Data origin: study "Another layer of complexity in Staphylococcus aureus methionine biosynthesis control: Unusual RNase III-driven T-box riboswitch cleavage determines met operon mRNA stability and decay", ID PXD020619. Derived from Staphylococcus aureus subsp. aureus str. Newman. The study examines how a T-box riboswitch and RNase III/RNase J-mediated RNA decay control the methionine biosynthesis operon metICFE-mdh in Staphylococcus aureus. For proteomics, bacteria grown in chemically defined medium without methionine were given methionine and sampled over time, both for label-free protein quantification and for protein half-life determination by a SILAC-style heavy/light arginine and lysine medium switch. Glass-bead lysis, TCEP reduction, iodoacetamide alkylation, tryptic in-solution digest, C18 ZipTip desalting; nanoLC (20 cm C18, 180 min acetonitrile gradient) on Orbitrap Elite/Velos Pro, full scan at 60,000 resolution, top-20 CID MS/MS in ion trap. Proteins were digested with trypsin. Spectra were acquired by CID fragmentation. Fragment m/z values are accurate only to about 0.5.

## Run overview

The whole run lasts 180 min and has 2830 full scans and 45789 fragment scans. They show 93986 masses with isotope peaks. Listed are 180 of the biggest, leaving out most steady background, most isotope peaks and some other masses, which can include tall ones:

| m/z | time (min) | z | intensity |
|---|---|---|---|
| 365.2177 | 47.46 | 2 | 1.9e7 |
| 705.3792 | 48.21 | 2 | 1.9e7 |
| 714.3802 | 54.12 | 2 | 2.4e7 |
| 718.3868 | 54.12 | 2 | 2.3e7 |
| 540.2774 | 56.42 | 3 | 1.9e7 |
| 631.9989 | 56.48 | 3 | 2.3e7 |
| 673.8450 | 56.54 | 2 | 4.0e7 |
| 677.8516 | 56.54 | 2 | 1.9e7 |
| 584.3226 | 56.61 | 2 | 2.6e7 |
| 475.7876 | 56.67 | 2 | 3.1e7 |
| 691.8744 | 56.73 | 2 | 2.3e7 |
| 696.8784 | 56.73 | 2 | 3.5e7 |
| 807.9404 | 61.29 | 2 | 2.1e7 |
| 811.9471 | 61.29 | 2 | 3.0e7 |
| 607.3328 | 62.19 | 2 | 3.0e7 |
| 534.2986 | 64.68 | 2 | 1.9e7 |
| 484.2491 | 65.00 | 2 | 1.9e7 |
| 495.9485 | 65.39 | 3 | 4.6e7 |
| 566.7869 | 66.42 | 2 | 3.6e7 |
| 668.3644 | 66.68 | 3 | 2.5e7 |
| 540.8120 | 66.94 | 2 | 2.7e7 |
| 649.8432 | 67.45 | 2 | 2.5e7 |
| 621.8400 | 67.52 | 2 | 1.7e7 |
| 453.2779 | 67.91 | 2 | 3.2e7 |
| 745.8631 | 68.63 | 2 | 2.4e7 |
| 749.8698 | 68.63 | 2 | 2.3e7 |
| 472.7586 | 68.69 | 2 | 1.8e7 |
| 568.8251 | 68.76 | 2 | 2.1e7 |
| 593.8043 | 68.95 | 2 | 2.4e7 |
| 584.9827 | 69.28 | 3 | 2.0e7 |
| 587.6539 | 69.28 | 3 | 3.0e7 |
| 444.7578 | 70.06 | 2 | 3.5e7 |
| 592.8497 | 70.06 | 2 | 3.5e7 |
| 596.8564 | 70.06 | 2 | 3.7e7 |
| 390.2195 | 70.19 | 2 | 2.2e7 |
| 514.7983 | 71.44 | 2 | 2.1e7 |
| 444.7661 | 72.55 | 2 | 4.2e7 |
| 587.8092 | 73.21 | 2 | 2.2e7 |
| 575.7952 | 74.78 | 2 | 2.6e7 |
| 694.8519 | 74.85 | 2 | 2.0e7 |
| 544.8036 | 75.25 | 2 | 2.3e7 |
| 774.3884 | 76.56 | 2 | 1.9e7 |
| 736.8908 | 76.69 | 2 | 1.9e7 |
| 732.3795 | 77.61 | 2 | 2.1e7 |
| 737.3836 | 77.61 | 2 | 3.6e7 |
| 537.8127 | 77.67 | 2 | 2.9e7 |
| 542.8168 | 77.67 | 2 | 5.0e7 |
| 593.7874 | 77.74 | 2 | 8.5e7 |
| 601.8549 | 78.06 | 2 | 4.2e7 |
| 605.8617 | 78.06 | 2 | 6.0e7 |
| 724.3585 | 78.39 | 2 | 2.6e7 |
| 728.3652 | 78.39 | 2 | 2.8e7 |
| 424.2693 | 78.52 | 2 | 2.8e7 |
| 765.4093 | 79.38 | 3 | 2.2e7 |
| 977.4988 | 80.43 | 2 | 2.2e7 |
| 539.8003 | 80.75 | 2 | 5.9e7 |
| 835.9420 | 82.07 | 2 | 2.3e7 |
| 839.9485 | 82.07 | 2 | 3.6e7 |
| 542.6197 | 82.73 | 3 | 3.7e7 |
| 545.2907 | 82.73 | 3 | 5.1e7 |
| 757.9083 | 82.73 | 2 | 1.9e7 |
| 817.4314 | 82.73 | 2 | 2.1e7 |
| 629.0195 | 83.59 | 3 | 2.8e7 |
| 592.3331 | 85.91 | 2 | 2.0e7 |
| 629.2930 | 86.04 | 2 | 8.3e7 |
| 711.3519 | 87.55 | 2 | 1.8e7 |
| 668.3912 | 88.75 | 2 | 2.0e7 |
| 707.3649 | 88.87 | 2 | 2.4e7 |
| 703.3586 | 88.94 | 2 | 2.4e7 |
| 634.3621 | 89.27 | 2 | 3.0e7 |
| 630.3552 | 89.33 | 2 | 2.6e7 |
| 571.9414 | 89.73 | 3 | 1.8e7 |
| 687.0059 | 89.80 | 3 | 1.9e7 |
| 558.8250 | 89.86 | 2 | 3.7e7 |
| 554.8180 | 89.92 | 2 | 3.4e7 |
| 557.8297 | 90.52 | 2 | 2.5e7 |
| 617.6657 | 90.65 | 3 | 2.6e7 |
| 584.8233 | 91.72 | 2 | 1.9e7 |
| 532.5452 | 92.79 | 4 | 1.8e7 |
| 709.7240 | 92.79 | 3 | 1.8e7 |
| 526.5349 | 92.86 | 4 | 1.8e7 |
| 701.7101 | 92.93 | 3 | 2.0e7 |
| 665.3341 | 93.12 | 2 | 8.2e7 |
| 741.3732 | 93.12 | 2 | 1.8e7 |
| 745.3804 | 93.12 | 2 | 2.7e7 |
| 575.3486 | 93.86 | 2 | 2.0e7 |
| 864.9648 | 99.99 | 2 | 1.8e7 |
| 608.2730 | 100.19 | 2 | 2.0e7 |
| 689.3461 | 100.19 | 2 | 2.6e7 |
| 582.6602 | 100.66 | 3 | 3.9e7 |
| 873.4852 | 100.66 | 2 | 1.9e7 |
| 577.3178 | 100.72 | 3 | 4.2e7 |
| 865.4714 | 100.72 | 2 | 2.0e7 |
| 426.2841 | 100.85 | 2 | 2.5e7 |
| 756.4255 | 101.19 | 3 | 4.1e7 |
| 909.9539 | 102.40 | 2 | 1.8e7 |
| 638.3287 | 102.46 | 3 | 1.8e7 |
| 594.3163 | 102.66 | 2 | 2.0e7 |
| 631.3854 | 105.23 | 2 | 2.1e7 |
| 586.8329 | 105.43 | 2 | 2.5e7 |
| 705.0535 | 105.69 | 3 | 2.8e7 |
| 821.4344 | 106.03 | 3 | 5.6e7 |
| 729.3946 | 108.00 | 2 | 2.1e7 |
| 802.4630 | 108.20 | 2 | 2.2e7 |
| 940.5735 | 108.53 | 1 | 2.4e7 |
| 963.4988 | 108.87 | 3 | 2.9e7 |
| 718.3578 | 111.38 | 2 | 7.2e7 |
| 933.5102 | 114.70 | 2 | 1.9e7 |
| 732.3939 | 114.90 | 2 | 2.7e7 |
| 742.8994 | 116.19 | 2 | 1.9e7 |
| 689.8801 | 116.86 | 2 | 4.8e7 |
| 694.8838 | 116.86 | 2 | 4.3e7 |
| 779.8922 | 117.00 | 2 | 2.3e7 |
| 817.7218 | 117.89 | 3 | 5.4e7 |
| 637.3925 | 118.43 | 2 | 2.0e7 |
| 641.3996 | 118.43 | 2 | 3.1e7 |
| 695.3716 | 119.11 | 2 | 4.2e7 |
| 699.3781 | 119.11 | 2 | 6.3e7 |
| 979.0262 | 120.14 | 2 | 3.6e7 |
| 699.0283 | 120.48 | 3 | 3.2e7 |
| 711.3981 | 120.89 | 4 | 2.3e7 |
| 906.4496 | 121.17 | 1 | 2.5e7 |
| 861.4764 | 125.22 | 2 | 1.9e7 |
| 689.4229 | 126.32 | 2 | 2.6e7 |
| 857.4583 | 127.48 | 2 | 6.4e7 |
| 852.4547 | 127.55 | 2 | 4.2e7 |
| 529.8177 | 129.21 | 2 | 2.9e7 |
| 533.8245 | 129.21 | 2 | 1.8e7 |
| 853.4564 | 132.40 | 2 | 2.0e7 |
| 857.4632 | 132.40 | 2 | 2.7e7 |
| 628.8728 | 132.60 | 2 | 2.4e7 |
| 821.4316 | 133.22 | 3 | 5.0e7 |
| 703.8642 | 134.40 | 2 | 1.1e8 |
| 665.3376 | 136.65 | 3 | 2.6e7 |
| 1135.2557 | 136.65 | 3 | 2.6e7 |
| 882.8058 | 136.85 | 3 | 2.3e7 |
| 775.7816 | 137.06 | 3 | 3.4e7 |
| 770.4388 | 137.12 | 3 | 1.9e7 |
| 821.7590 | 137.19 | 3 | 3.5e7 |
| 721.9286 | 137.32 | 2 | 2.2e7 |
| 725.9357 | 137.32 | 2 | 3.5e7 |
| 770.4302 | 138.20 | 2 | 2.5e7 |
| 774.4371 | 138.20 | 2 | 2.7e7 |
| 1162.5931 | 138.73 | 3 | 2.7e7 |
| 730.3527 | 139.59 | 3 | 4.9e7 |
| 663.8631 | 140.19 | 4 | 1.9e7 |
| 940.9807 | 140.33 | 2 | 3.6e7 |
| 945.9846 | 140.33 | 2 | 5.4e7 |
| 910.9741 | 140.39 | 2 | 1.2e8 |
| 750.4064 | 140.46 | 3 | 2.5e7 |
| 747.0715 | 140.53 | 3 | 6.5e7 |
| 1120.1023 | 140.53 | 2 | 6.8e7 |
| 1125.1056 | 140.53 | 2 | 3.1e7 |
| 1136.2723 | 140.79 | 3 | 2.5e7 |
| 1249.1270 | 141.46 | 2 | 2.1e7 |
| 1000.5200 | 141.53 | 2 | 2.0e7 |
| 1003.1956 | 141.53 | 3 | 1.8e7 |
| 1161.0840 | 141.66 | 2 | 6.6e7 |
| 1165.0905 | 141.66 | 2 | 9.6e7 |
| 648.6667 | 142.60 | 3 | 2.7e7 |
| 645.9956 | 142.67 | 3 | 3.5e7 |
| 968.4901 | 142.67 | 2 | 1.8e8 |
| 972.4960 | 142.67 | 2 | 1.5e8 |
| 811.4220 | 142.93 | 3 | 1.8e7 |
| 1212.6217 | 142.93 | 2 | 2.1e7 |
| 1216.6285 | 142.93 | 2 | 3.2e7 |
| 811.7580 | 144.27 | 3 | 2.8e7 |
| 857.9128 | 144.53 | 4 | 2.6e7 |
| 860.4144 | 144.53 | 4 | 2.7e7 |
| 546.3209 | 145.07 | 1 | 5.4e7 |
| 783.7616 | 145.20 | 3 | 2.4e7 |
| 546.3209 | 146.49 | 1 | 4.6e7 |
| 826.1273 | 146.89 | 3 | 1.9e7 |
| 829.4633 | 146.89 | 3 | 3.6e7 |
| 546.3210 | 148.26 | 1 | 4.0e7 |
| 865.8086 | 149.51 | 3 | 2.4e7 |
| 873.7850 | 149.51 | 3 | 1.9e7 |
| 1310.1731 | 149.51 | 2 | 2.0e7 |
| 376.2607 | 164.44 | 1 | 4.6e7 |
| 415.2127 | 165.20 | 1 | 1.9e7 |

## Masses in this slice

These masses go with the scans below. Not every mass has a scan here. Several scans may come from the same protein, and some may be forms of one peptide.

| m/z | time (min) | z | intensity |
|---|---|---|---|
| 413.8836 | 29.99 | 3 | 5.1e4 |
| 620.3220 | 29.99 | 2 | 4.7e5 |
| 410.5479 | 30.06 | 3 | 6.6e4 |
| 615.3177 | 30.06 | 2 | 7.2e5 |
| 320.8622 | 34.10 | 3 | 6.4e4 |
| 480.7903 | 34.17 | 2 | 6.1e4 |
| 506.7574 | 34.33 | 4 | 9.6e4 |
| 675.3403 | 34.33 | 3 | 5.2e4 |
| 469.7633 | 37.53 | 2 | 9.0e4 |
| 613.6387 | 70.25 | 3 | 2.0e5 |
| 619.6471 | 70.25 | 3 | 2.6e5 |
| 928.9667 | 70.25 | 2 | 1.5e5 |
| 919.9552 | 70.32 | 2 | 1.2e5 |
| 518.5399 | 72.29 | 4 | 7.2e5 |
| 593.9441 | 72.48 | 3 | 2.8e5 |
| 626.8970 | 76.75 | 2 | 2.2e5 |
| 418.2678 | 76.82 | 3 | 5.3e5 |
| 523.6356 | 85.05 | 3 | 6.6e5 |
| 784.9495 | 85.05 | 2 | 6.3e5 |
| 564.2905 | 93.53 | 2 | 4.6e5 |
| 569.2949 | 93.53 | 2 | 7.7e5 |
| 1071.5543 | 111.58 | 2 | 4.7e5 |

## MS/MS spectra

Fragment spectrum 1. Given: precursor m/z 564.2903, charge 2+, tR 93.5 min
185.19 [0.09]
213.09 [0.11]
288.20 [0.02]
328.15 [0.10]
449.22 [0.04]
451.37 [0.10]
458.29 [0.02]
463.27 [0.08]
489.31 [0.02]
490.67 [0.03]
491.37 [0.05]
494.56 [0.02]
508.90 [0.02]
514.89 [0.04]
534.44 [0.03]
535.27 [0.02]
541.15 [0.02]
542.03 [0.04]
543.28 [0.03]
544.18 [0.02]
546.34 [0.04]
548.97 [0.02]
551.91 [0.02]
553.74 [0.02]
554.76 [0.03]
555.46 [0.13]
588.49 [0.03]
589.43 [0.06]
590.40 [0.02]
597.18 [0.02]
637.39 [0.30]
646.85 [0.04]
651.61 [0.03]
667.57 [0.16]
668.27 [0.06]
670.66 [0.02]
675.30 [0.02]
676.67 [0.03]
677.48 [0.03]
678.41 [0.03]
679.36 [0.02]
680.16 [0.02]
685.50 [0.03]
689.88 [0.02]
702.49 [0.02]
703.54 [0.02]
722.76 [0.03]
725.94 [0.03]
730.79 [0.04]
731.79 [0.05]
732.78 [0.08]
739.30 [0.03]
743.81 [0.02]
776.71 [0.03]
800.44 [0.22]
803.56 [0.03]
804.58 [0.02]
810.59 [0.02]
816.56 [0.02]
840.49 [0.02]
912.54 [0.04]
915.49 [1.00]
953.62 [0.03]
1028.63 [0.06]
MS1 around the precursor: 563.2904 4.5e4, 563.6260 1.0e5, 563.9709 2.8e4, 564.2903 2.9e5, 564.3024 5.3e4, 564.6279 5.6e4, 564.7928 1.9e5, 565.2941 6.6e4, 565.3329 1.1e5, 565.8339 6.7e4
What each peak is:
915.49 → y(7)
637.39 → y(5)
800.44 → y(6)
555.46 → prec-H2O 2+
213.09 → b(2)
451.37 → y(3)
328.15 → b(3)
185.19 → a(2)
463.27 → a(4)
1028.63 → y(8)
491.37 → b(4)
514.89 → y(8) 2+
953.62 → b(8)
840.49 → b(7)
Shortlist:
  VLDYADYIR (99%)

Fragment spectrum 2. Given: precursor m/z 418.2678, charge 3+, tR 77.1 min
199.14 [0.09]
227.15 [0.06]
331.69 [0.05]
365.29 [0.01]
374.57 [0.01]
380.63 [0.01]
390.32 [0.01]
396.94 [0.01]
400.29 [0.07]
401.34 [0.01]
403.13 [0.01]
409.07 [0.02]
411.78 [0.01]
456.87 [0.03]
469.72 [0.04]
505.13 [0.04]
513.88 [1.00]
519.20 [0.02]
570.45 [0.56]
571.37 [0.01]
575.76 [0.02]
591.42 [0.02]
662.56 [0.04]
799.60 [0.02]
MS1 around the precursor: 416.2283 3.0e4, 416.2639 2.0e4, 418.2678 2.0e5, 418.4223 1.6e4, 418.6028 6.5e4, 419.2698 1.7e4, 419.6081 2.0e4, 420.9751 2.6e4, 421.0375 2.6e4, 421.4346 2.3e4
What each peak is:
513.88 → y(9) 2+
570.45 → y(10) 2+
199.14 → a(2)
400.29 → y(7) 2+
227.15 → b(2)
331.69 → y(6) 2+
662.56 → y(6)
456.87 → y(8) 2+
591.42 → b(5)
Shortlist:
  ILNIHPSLLPK[Label:13C(6)15N(2)] (99%)

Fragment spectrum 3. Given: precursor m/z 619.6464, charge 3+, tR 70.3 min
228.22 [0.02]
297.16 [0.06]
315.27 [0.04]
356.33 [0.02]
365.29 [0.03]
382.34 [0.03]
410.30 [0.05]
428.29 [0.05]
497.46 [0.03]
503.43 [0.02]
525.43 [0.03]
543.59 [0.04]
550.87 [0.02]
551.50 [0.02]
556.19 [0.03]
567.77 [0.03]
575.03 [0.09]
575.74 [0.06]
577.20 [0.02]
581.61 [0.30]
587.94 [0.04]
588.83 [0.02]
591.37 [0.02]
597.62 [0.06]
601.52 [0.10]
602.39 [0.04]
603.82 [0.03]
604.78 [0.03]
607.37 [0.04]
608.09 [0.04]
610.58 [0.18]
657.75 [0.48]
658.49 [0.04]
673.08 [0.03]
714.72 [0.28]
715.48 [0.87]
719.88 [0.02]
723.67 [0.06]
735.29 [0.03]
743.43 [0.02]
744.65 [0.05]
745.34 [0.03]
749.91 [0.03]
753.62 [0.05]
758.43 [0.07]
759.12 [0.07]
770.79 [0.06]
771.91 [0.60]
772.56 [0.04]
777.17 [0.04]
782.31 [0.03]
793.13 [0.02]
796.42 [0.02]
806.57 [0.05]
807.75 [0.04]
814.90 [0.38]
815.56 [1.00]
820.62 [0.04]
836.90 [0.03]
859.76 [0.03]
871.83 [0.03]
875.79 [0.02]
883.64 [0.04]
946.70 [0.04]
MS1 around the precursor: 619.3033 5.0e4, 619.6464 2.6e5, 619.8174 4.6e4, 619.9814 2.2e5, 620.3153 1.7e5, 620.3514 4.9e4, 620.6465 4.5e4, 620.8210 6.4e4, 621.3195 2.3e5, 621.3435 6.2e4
What each peak is:
815.56 → y(14) 2+
715.48 → y(12) 2+
771.91 → y(13) 2+
657.75 → y(11) 2+
581.61 → y(15) 3+
610.58 → b(12)-H2O 2+
428.29 → b(5)
315.27 → b(4)
356.33 → y(3)
228.22 → b(3)
Shortlist:
  GGISIDPYTNYGR[Label:13C(6)15N(4)]PNSK[Label:13C(6)15N(2)] (90%)

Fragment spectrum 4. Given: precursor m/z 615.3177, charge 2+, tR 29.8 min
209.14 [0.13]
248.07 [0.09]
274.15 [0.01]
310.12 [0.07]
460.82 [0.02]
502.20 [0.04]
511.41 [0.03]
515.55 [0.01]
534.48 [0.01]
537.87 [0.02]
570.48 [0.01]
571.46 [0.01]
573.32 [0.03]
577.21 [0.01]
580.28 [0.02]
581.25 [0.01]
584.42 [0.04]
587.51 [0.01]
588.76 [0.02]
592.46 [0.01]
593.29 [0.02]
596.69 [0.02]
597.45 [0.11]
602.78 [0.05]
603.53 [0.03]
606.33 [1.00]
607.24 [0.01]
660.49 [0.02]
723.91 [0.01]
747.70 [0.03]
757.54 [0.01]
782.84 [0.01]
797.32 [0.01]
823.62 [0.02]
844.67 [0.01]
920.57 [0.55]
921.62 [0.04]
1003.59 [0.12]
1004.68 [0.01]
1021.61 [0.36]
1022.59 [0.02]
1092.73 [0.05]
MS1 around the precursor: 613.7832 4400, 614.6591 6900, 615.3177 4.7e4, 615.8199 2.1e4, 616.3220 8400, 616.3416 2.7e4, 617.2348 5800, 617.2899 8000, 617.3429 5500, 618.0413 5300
What each peak is:
606.33 → prec-H2O 2+
920.57 → y(8)
1021.61 → y(9)
209.14 → b(2)
1003.59 → y(9)-H2O
310.12 → b(3)
1092.73 → y(10)
921.62 → y(8) isotope
511.41 → y(9) 2+
573.32 → y(5)
537.87 → y(10)-H2O 2+
460.82 → y(8) 2+
660.49 → y(6)
1022.59 → y(9) isotope
1004.68 → y(9)-H2O isotope
Shortlist:
  HATPYSPTTVR (99%)

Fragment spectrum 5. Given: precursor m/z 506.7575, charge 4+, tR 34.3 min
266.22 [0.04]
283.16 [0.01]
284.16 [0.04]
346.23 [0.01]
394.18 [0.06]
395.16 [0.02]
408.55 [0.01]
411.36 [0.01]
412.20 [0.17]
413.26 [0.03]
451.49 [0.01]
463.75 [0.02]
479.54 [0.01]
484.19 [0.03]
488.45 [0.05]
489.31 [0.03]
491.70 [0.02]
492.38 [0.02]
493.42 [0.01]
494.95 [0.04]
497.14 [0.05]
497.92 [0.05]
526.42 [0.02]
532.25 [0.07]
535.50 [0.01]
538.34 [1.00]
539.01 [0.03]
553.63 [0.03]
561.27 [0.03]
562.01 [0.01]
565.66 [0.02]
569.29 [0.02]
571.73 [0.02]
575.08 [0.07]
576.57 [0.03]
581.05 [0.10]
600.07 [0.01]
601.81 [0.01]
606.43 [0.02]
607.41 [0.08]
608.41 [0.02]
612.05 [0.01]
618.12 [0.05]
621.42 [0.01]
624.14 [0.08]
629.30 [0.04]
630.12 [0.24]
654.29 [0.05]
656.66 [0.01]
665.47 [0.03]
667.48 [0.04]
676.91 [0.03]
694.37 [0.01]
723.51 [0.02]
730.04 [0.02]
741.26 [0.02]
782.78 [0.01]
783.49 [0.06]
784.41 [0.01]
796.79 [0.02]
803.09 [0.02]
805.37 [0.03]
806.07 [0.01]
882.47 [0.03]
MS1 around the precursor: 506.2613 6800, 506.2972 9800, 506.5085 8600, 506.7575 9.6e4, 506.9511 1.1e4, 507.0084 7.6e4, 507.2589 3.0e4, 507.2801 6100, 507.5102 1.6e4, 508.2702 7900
What each peak is:
538.34 → b(13) 3+ or y(13) 3+
630.12 → y(15) 3+
412.20 → b(3)
581.05 → b(14) 3+
394.18 → b(3)-H2O
783.49 → y(6)
654.29 → y(5)
284.16 → y(2)
667.48 → y(11) 2+
266.22 → y(2)-H2O
561.27 → y(9) 2+
526.42 → y(4)
395.16 → b(3)-H2O isotope
784.41 → y(6) isotope
Shortlist:
  K[Label:13C(6)15N(2)]C[Carbamidomethyl]DIR[Label:13C(6)15N(4)]PDDSK[Label:13C(6)15N(2)]EQLEEK[Label:13C(6)15N(2)] (99%)

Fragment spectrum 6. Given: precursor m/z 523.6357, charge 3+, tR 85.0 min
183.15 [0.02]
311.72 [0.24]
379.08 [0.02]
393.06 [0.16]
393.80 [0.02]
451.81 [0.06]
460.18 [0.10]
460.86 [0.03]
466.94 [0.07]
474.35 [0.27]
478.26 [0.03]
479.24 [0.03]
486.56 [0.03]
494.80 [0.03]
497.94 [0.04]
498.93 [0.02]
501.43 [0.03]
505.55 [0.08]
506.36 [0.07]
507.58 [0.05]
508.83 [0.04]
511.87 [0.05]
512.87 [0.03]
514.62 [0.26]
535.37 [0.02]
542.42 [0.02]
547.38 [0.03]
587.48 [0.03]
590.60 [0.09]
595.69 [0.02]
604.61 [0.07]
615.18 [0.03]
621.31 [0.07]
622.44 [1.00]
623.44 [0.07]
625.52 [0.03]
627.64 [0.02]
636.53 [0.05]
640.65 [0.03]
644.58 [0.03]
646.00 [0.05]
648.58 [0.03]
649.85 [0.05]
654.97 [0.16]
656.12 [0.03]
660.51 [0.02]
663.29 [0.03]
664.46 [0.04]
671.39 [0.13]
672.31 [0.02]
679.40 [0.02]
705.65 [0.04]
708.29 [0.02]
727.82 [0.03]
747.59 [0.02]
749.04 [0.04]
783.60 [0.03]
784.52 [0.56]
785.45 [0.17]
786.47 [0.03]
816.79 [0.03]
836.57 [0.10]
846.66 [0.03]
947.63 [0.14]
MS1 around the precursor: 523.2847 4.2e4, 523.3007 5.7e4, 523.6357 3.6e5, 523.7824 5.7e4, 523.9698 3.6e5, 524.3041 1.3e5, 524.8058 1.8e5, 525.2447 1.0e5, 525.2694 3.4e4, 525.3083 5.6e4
What each peak is:
622.44 → y(6)
784.52 → b(6)
474.35 → b(7) 2+
514.62 → y(9) 2+
311.72 → y(6) 2+
393.06 → b(6) 2+ or y(7) 2+
947.63 → b(7)
671.39 → b(5)
623.44 → y(6) isotope
542.42 → b(4)
660.51 → y(11) 2+
Shortlist:
  K[Label:13C(6)15N(2)]LEYELYPSVIAK[Label:13C(6)15N(2)] (99%)

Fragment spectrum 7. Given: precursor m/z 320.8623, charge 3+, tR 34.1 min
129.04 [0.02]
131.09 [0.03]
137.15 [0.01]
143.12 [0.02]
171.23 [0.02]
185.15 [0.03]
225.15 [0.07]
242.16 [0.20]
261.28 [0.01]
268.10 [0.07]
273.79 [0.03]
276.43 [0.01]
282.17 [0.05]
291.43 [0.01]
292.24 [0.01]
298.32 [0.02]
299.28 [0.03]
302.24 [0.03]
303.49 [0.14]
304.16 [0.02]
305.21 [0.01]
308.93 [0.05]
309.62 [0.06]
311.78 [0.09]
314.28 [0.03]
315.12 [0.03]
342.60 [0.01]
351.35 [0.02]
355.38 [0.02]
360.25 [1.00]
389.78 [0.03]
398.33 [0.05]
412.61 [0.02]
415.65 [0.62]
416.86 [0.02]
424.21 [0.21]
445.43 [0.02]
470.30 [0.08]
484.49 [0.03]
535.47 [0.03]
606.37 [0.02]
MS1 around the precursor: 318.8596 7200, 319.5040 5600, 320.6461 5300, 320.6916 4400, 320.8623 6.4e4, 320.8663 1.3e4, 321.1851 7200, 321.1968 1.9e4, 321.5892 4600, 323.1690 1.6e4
What each peak is:
360.25 → y(7) 2+ or b(7) 2+
424.21 → y(8) 2+
242.16 → y(2) or b(2)
303.49 → y(6) 2+
398.33 → y(4)
299.28 → y(3)
535.47 → y(5)
Shortlist:
  LQLAHVGSK[Label:13C(6)15N(2)] (99%)

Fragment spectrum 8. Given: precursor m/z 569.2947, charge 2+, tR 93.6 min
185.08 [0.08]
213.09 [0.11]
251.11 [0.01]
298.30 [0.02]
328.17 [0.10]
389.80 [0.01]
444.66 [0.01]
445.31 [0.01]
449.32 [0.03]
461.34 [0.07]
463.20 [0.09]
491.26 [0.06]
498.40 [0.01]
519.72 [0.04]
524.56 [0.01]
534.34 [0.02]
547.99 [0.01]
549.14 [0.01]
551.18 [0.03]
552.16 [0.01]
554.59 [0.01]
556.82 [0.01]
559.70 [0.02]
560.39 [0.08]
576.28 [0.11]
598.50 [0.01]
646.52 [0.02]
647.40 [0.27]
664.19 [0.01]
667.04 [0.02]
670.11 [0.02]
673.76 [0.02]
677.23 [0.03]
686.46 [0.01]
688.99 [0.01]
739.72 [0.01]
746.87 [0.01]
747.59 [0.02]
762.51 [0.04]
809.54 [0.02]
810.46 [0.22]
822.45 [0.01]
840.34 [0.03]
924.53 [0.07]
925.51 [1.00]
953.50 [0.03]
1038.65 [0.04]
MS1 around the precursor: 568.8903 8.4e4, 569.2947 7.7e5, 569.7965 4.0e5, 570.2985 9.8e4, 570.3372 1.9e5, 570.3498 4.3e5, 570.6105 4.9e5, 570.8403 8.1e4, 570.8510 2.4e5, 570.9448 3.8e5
Compared with scan 1, this peptide measures about 10.01 Da heavier. Recurring here: that scan's b(2), b(3), b(4), b(7) and b(8). Moved by the same mass: that scan's y(3) to 461.34, y(5) to 647.40, y(6) to 810.46, y(7) to 925.51, y(8) to 1038.65.
What each peak is:
925.51 → y(7)
647.40 → y(5)
810.46 → y(6)
576.28 → y(4)
213.09 → b(2)
328.17 → b(3)
463.20 → y(7) 2+ or a(4)
560.39 → prec-H2O 2+
185.08 → y(1)
461.34 → y(3)
491.26 → b(4)
1038.65 → y(8)
519.72 → y(8) 2+
677.23 → b(6)
953.50 → b(8)
840.34 → b(7)
298.30 → y(2)
534.34 → a(5)
Shortlist:
  VLDYADYIR[Label:13C(6)15N(4)] (99%)

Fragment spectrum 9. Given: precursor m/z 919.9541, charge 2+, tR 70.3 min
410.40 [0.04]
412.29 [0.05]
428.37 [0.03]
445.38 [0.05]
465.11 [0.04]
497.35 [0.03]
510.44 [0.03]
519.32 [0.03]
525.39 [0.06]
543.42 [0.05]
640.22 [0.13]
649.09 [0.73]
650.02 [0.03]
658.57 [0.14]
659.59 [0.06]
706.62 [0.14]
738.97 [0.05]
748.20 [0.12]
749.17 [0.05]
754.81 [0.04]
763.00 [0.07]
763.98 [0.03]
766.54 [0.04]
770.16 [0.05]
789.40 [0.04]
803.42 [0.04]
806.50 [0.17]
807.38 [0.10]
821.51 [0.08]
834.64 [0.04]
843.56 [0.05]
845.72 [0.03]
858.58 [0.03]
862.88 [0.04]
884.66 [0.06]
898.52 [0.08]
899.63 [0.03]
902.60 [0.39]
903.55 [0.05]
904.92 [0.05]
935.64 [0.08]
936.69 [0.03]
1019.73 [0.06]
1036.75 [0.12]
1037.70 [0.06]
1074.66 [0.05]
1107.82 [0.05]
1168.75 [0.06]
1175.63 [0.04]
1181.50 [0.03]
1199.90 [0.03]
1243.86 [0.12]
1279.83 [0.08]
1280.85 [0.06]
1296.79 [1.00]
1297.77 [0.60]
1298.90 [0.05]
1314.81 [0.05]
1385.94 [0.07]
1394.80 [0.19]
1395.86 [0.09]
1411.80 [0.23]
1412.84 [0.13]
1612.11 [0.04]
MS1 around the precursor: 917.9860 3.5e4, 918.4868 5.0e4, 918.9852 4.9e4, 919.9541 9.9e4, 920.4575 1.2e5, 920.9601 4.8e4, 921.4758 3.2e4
Relative to scan 3, the neutral mass is about 18.02 Da lighter. Shifted by that mass, divided by the ion's charge: scan 3's y(11) 2+ to 649.09, y(12) 2+ to 706.62, y(13) 2+ to 763.00, y(14) 2+ to 806.50.
What each peak is:
1296.79 → y(11)
649.09 → y(11) 2+
1297.77 → y(11) isotope
1411.80 → y(12)
1394.80 → b(13)
806.50 → y(14) 2+
658.57 → y(6)
706.62 → y(12) 2+
1412.84 → y(12) isotope
1036.75 → y(9)
1395.86 → b(13) isotope
935.64 → y(8)
1279.83 → y(11)-NH3
821.51 → y(7)
763.00 → y(13) 2+
525.39 → b(6)-H2O
1280.85 → y(11)-NH3 isotope
1037.70 → y(9) isotope
659.59 → y(6) isotope
445.38 → y(4)
543.42 → b(6)
410.40 → b(5)-H2O
936.69 → y(8) isotope
Shortlist:
  GGISIDPYTNYGRPNSK (99%)

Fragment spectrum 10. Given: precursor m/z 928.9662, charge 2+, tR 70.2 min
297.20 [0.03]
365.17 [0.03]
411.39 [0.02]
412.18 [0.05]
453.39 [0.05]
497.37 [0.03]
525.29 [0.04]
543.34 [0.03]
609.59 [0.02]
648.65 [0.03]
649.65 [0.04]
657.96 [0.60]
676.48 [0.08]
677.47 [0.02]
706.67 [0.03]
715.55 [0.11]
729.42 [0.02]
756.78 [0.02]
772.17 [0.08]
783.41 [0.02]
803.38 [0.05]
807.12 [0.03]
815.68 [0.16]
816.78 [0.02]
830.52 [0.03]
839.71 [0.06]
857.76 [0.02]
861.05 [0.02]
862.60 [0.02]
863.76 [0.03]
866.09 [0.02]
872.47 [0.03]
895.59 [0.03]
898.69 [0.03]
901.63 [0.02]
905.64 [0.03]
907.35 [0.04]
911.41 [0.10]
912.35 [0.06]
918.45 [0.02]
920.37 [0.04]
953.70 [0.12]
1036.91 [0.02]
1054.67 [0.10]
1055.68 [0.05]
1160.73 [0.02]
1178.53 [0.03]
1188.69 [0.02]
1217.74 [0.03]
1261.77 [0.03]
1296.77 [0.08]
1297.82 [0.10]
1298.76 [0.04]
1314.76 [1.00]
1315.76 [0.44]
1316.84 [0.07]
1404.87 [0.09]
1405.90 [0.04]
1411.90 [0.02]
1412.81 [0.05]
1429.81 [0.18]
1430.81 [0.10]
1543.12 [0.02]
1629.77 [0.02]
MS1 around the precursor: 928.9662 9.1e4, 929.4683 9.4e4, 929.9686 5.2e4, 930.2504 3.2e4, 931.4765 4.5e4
The same neutral mass as scan 3, in a different charge state and at about the same time. Recurring here: that scan's y(11) 2+, y(12) 2+, y(13) 2+ and y(14) 2+.
What each peak is:
1314.76 → y(11)
657.96 → y(11) 2+
1315.76 → y(11) isotope
1429.81 → y(12)
815.68 → y(14) 2+
953.70 → y(8)
715.55 → y(12) 2+
1054.67 → y(9)
1297.82 → y(11)-NH3
1430.81 → y(12) isotope
1404.87 → b(13)
676.48 → y(6)
772.17 → y(13) 2+
1296.77 → y(11)-H2O
839.71 → y(7)
453.39 → y(4)
803.38 → b(8)
1055.68 → y(9) isotope
1412.81 → y(12)-NH3
1298.76 → y(11)-NH3 isotope
1405.90 → b(13) isotope
525.29 → b(6)-H2O
297.20 → b(4)-H2O
1217.74 → y(10)
543.34 → b(6)
609.59 → y(10) 2+
677.47 → y(6) isotope
411.39 → b(5)-NH3
1411.90 → y(12)-H2O
Shortlist:
  GGISIDPYTNYGR[Label:13C(6)15N(4)]PNSK[Label:13C(6)15N(2)] (99%)

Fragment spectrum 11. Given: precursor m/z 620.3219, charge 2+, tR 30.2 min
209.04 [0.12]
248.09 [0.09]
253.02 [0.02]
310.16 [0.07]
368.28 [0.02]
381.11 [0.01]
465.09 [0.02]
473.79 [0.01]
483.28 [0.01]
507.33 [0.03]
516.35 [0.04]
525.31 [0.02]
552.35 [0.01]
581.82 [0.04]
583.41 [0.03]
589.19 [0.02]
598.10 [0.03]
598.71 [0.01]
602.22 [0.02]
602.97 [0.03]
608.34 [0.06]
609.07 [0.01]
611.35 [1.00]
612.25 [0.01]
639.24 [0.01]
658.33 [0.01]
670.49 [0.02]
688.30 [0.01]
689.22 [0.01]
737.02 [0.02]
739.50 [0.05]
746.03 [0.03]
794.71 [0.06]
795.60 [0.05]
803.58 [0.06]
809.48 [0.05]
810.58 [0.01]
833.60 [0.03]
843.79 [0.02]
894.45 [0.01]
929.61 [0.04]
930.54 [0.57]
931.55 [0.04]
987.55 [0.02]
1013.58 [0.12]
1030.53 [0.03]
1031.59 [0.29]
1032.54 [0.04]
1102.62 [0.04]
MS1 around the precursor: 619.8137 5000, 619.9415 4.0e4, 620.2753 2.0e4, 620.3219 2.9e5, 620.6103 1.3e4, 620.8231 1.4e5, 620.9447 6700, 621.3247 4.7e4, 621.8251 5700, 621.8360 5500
Against scan 4, this peptide measures about 10.01 Da heavier. Shared peaks include that scan's b(2) and b(3). Moved by the same mass, divided by the ion's charge: that scan's y(5) to 583.41, y(6) to 670.49, y(8) to 930.54, y(9) to 1031.59, y(9) 2+ to 516.35.
What each peak is:
611.35 → prec-H2O 2+
930.54 → y(8)
1031.59 → y(9)
1013.58 → y(9)-H2O
209.04 → b(2)
310.16 → b(3)
931.55 → y(8) isotope
516.35 → y(9) 2+
1102.62 → y(10)
1032.54 → y(9) isotope
833.60 → y(7)
507.33 → y(9)-H2O 2+
583.41 → y(5)
670.49 → y(6)
368.28 → y(3)-NH3
Shortlist:
  HATPYSPTTVR[Label:13C(6)15N(4)] (99%)

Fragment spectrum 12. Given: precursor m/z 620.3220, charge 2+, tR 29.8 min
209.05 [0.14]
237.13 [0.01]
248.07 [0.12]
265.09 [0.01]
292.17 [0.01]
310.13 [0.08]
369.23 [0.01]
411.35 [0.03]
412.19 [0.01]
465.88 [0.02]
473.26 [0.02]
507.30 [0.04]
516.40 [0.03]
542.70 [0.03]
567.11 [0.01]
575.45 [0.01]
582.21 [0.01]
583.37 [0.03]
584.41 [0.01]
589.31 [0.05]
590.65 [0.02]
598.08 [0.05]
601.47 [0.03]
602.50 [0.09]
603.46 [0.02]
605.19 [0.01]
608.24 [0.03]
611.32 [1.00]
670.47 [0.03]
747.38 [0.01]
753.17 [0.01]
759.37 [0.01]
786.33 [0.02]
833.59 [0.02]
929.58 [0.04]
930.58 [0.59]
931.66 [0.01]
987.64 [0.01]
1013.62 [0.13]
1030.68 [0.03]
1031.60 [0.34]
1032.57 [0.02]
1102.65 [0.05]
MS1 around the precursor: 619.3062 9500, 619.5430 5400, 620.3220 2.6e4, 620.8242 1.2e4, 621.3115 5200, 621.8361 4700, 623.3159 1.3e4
The same precursor as scan 11 and at about the same time. Shared peaks include that scan's b(2), b(3), y(5), y(6), y(8), y(9), y(9) 2+ and y(10).
What each peak is:
611.32 → prec-H2O 2+
930.58 → y(8)
1031.60 → y(9)
209.05 → b(2)
1013.62 → y(9)-H2O
310.13 → b(3)
1102.65 → y(10)
507.30 → y(9)-H2O 2+
583.37 → y(5)
670.47 → y(6)
516.40 → y(9) 2+
465.88 → y(8) 2+
1032.57 → y(9) isotope
931.66 → y(8) isotope
584.41 → y(5) isotope
Shortlist:
  HATPYSPTTVR[Label:13C(6)15N(4)] (99%)

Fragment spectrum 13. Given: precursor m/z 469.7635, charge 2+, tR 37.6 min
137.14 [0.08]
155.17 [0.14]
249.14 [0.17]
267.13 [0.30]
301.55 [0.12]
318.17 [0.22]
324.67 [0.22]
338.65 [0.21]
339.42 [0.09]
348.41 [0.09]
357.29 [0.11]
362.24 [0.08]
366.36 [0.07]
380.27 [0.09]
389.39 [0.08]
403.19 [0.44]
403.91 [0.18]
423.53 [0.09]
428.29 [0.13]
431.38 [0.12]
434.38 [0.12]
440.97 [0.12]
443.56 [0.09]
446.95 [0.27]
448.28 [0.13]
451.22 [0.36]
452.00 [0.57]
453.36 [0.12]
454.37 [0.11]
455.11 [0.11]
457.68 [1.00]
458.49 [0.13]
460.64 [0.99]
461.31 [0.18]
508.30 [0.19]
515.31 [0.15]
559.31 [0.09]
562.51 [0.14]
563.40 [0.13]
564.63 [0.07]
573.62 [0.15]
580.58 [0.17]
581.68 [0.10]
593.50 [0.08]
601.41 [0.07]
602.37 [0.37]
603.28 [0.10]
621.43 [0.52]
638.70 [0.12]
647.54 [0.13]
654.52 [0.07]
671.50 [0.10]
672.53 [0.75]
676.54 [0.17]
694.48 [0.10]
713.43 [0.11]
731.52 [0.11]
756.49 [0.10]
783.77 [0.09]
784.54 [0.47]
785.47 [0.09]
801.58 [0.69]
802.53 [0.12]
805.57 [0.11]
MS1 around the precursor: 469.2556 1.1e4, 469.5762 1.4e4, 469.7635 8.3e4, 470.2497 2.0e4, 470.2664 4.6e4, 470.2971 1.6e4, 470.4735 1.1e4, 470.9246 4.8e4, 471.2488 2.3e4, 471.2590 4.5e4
What each peak is:
460.64 → prec-H2O 2+
672.53 → y(5)
801.58 → y(6)
621.43 → b(5)
784.54 → b(6)
267.13 → b(2)
318.17 → y(2)
508.30 → b(4)
249.14 → b(2)-H2O
155.17 → y(1)
802.53 → y(6) isotope
431.38 → y(3)
785.47 → b(6) isotope
559.31 → y(4)
380.27 → b(3)
362.24 → b(3)-H2O
137.14 → y(1)-H2O
593.50 → a(5)
654.52 → y(5)-H2O
Shortlist:
  HEIQLYK[Label:13C(6)15N(2)] (99%)

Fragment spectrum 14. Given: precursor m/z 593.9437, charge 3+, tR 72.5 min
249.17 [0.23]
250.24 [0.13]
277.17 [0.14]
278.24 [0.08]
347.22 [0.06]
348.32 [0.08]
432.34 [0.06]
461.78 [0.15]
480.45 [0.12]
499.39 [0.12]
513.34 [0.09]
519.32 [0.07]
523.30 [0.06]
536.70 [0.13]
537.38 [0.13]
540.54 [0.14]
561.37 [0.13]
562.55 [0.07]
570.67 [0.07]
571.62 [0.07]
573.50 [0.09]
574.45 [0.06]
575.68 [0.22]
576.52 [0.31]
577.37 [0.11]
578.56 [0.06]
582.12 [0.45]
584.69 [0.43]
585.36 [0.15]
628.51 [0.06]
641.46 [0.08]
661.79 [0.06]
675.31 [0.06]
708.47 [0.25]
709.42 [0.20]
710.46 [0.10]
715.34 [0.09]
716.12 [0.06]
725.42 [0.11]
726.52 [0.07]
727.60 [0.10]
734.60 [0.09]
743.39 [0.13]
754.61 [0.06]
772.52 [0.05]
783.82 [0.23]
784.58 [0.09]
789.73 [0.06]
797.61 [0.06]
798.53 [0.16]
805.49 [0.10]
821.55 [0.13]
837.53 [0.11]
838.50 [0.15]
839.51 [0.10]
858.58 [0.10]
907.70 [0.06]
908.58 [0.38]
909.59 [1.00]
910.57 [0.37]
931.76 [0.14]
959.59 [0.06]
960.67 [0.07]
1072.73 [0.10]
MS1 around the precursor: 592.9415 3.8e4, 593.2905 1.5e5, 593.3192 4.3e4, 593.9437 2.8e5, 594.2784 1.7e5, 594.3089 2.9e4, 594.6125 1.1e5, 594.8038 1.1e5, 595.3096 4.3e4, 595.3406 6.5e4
What each peak is:
576.52 → b(11) 2+
708.47 → b(7)
798.53 → b(14) 2+
461.78 → b(9) 2+
821.55 → b(8)
743.39 → y(5)
536.70 → y(8) 2+
561.37 → b(6)-H2O
480.45 → y(7) 2+
499.39 → y(3)
725.42 → y(5)-H2O or b(13)-H2O 2+
1072.73 → y(8)
858.58 → y(6)
734.60 → b(13) 2+
641.46 → b(12) 2+
519.32 → b(10) 2+
628.51 → y(4)
959.59 → y(7)
Shortlist:
  AAHLEGELTDDEWQR[Label:13C(6)15N(4)] (99%)

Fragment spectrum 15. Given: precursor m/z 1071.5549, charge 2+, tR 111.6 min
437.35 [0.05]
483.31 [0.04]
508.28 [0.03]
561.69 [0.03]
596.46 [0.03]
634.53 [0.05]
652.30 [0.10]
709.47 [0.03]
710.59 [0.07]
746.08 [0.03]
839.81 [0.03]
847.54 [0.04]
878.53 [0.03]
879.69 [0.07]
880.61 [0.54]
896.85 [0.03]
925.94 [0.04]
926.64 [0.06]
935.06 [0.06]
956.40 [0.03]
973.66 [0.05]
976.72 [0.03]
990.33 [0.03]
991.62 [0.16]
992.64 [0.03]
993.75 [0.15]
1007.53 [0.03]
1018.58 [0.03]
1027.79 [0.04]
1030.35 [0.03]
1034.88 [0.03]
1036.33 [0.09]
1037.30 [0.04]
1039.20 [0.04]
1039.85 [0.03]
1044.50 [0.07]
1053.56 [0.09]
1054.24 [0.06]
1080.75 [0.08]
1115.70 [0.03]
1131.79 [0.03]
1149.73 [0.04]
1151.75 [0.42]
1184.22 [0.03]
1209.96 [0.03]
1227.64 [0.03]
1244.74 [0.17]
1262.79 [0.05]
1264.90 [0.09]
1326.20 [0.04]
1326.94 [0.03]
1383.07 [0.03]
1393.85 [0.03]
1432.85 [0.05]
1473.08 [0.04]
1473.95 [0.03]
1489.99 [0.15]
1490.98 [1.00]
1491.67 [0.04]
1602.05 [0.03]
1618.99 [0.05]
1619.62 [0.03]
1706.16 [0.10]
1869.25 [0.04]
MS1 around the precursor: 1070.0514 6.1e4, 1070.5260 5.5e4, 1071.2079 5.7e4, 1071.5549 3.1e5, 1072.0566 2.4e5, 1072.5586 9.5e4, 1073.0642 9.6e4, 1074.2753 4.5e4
What each peak is:
1490.98 → y(14)
880.61 → y(8)
1151.75 → y(11)
1244.74 → b(11)-H2O
991.62 → b(8)
993.75 → y(9)
652.30 → b(5)
1706.16 → y(16)
1264.90 → y(12)
1080.75 → y(10)
710.59 → y(6)
437.35 → b(3)
1262.79 → b(11)
1618.99 → y(15)
973.66 → b(8)-H2O
1432.85 → b(13)
634.53 → b(5)-H2O
1473.08 → y(14)-H2O
1149.73 → b(10)
483.31 → y(4)
1869.25 → y(17)
746.08 → y(14) 2+
1602.05 → y(15)-NH3
596.46 → y(5)
878.53 → b(7)
976.72 → y(9)-NH3
1131.79 → b(10)-H2O
992.64 → b(8) isotope
1393.85 → y(13)
Shortlist:
  C[Carbamidomethyl]IYSQPEIASIGLNIEQAK[Label:13C(6)15N(2)] (99%)

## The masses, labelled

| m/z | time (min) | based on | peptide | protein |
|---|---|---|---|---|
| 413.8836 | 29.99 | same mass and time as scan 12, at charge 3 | HATPYSPTTVR[Label:13C(6)15N(4)] | ldh1 |
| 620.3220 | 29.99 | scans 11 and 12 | HATPYSPTTVR[Label:13C(6)15N(4)] | ldh1 |
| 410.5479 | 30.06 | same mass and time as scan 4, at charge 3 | HATPYSPTTVR | ldh1 |
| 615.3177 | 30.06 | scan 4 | HATPYSPTTVR | ldh1 |
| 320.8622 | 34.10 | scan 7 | LQLAHVGSK[Label:13C(6)15N(2)] | lpdA |
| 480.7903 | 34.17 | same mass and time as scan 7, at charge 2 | LQLAHVGSK[Label:13C(6)15N(2)] | lpdA |
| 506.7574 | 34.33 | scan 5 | K[Label:13C(6)15N(2)]C[Carbamidomethyl]DIR[Label:13C(6)15N(4)]PDDSK[Label:13C(6)15N(2)]EQLEEK[Label:13C(6)15N(2)] | a variant or close relative of purN |
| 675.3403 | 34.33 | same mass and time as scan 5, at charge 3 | K[Label:13C(6)15N(2)]C[Carbamidomethyl]DIR[Label:13C(6)15N(4)]PDDSK[Label:13C(6)15N(2)]EQLEEK[Label:13C(6)15N(2)] | a variant or close relative of purN |
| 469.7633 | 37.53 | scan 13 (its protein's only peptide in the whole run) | HEIQLYK[Label:13C(6)15N(2)] | Uncharacterized protein (A0A0H3K924) (rests on one peptide) |
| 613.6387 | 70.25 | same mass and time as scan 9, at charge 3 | GGISIDPYTNYGRPNSK | queF |
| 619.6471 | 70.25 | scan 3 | GGISIDPYTNYGR[Label:13C(6)15N(4)]PNSK[Label:13C(6)15N(2)] | queF |
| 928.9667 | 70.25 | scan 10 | GGISIDPYTNYGR[Label:13C(6)15N(4)]PNSK[Label:13C(6)15N(2)] | queF |
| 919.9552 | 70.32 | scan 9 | GGISIDPYTNYGRPNSK | queF |
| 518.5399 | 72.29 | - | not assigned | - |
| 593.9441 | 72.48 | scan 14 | AAHLEGELTDDEWQR[Label:13C(6)15N(4)] | HTH cro/C1-type domain-containing protein (A0A0H3K604) |
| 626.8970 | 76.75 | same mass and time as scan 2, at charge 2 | ILNIHPSLLPK[Label:13C(6)15N(2)] | purN |
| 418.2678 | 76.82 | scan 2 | ILNIHPSLLPK[Label:13C(6)15N(2)] | purN |
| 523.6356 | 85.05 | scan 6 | K[Label:13C(6)15N(2)]LEYELYPSVIAK[Label:13C(6)15N(2)] | purN |
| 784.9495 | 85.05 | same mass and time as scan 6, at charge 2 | K[Label:13C(6)15N(2)]LEYELYPSVIAK[Label:13C(6)15N(2)] | purN |
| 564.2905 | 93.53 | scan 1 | VLDYADYIR | HTH cro/C1-type domain-containing protein (A0A0H3K604) |
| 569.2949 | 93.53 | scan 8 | VLDYADYIR[Label:13C(6)15N(4)] | HTH cro/C1-type domain-containing protein (A0A0H3K604) |
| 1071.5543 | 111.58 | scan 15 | C[Carbamidomethyl]IYSQPEIASIGLNIEQAK[Label:13C(6)15N(2)] | lpdA |

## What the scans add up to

- Scans 1, 8 and 14: 2 peptides of HTH cro/C1-type domain-containing protein (NWMN_0266, A0A0H3K604). These scans cover residues 146-169 of its 173 residues.
- Scans 2, 5 and 6: 3 peptides of Phosphoribosylglycinamide formyltransferase (purN, P65897) or of its close relatives.
- Scans 7 and 15: 2 peptides of Dihydrolipoyl dehydrogenase (lpdA, A0A0H3K8R2). These scans cover residues 322-330 and 355-373 of its 473 residues.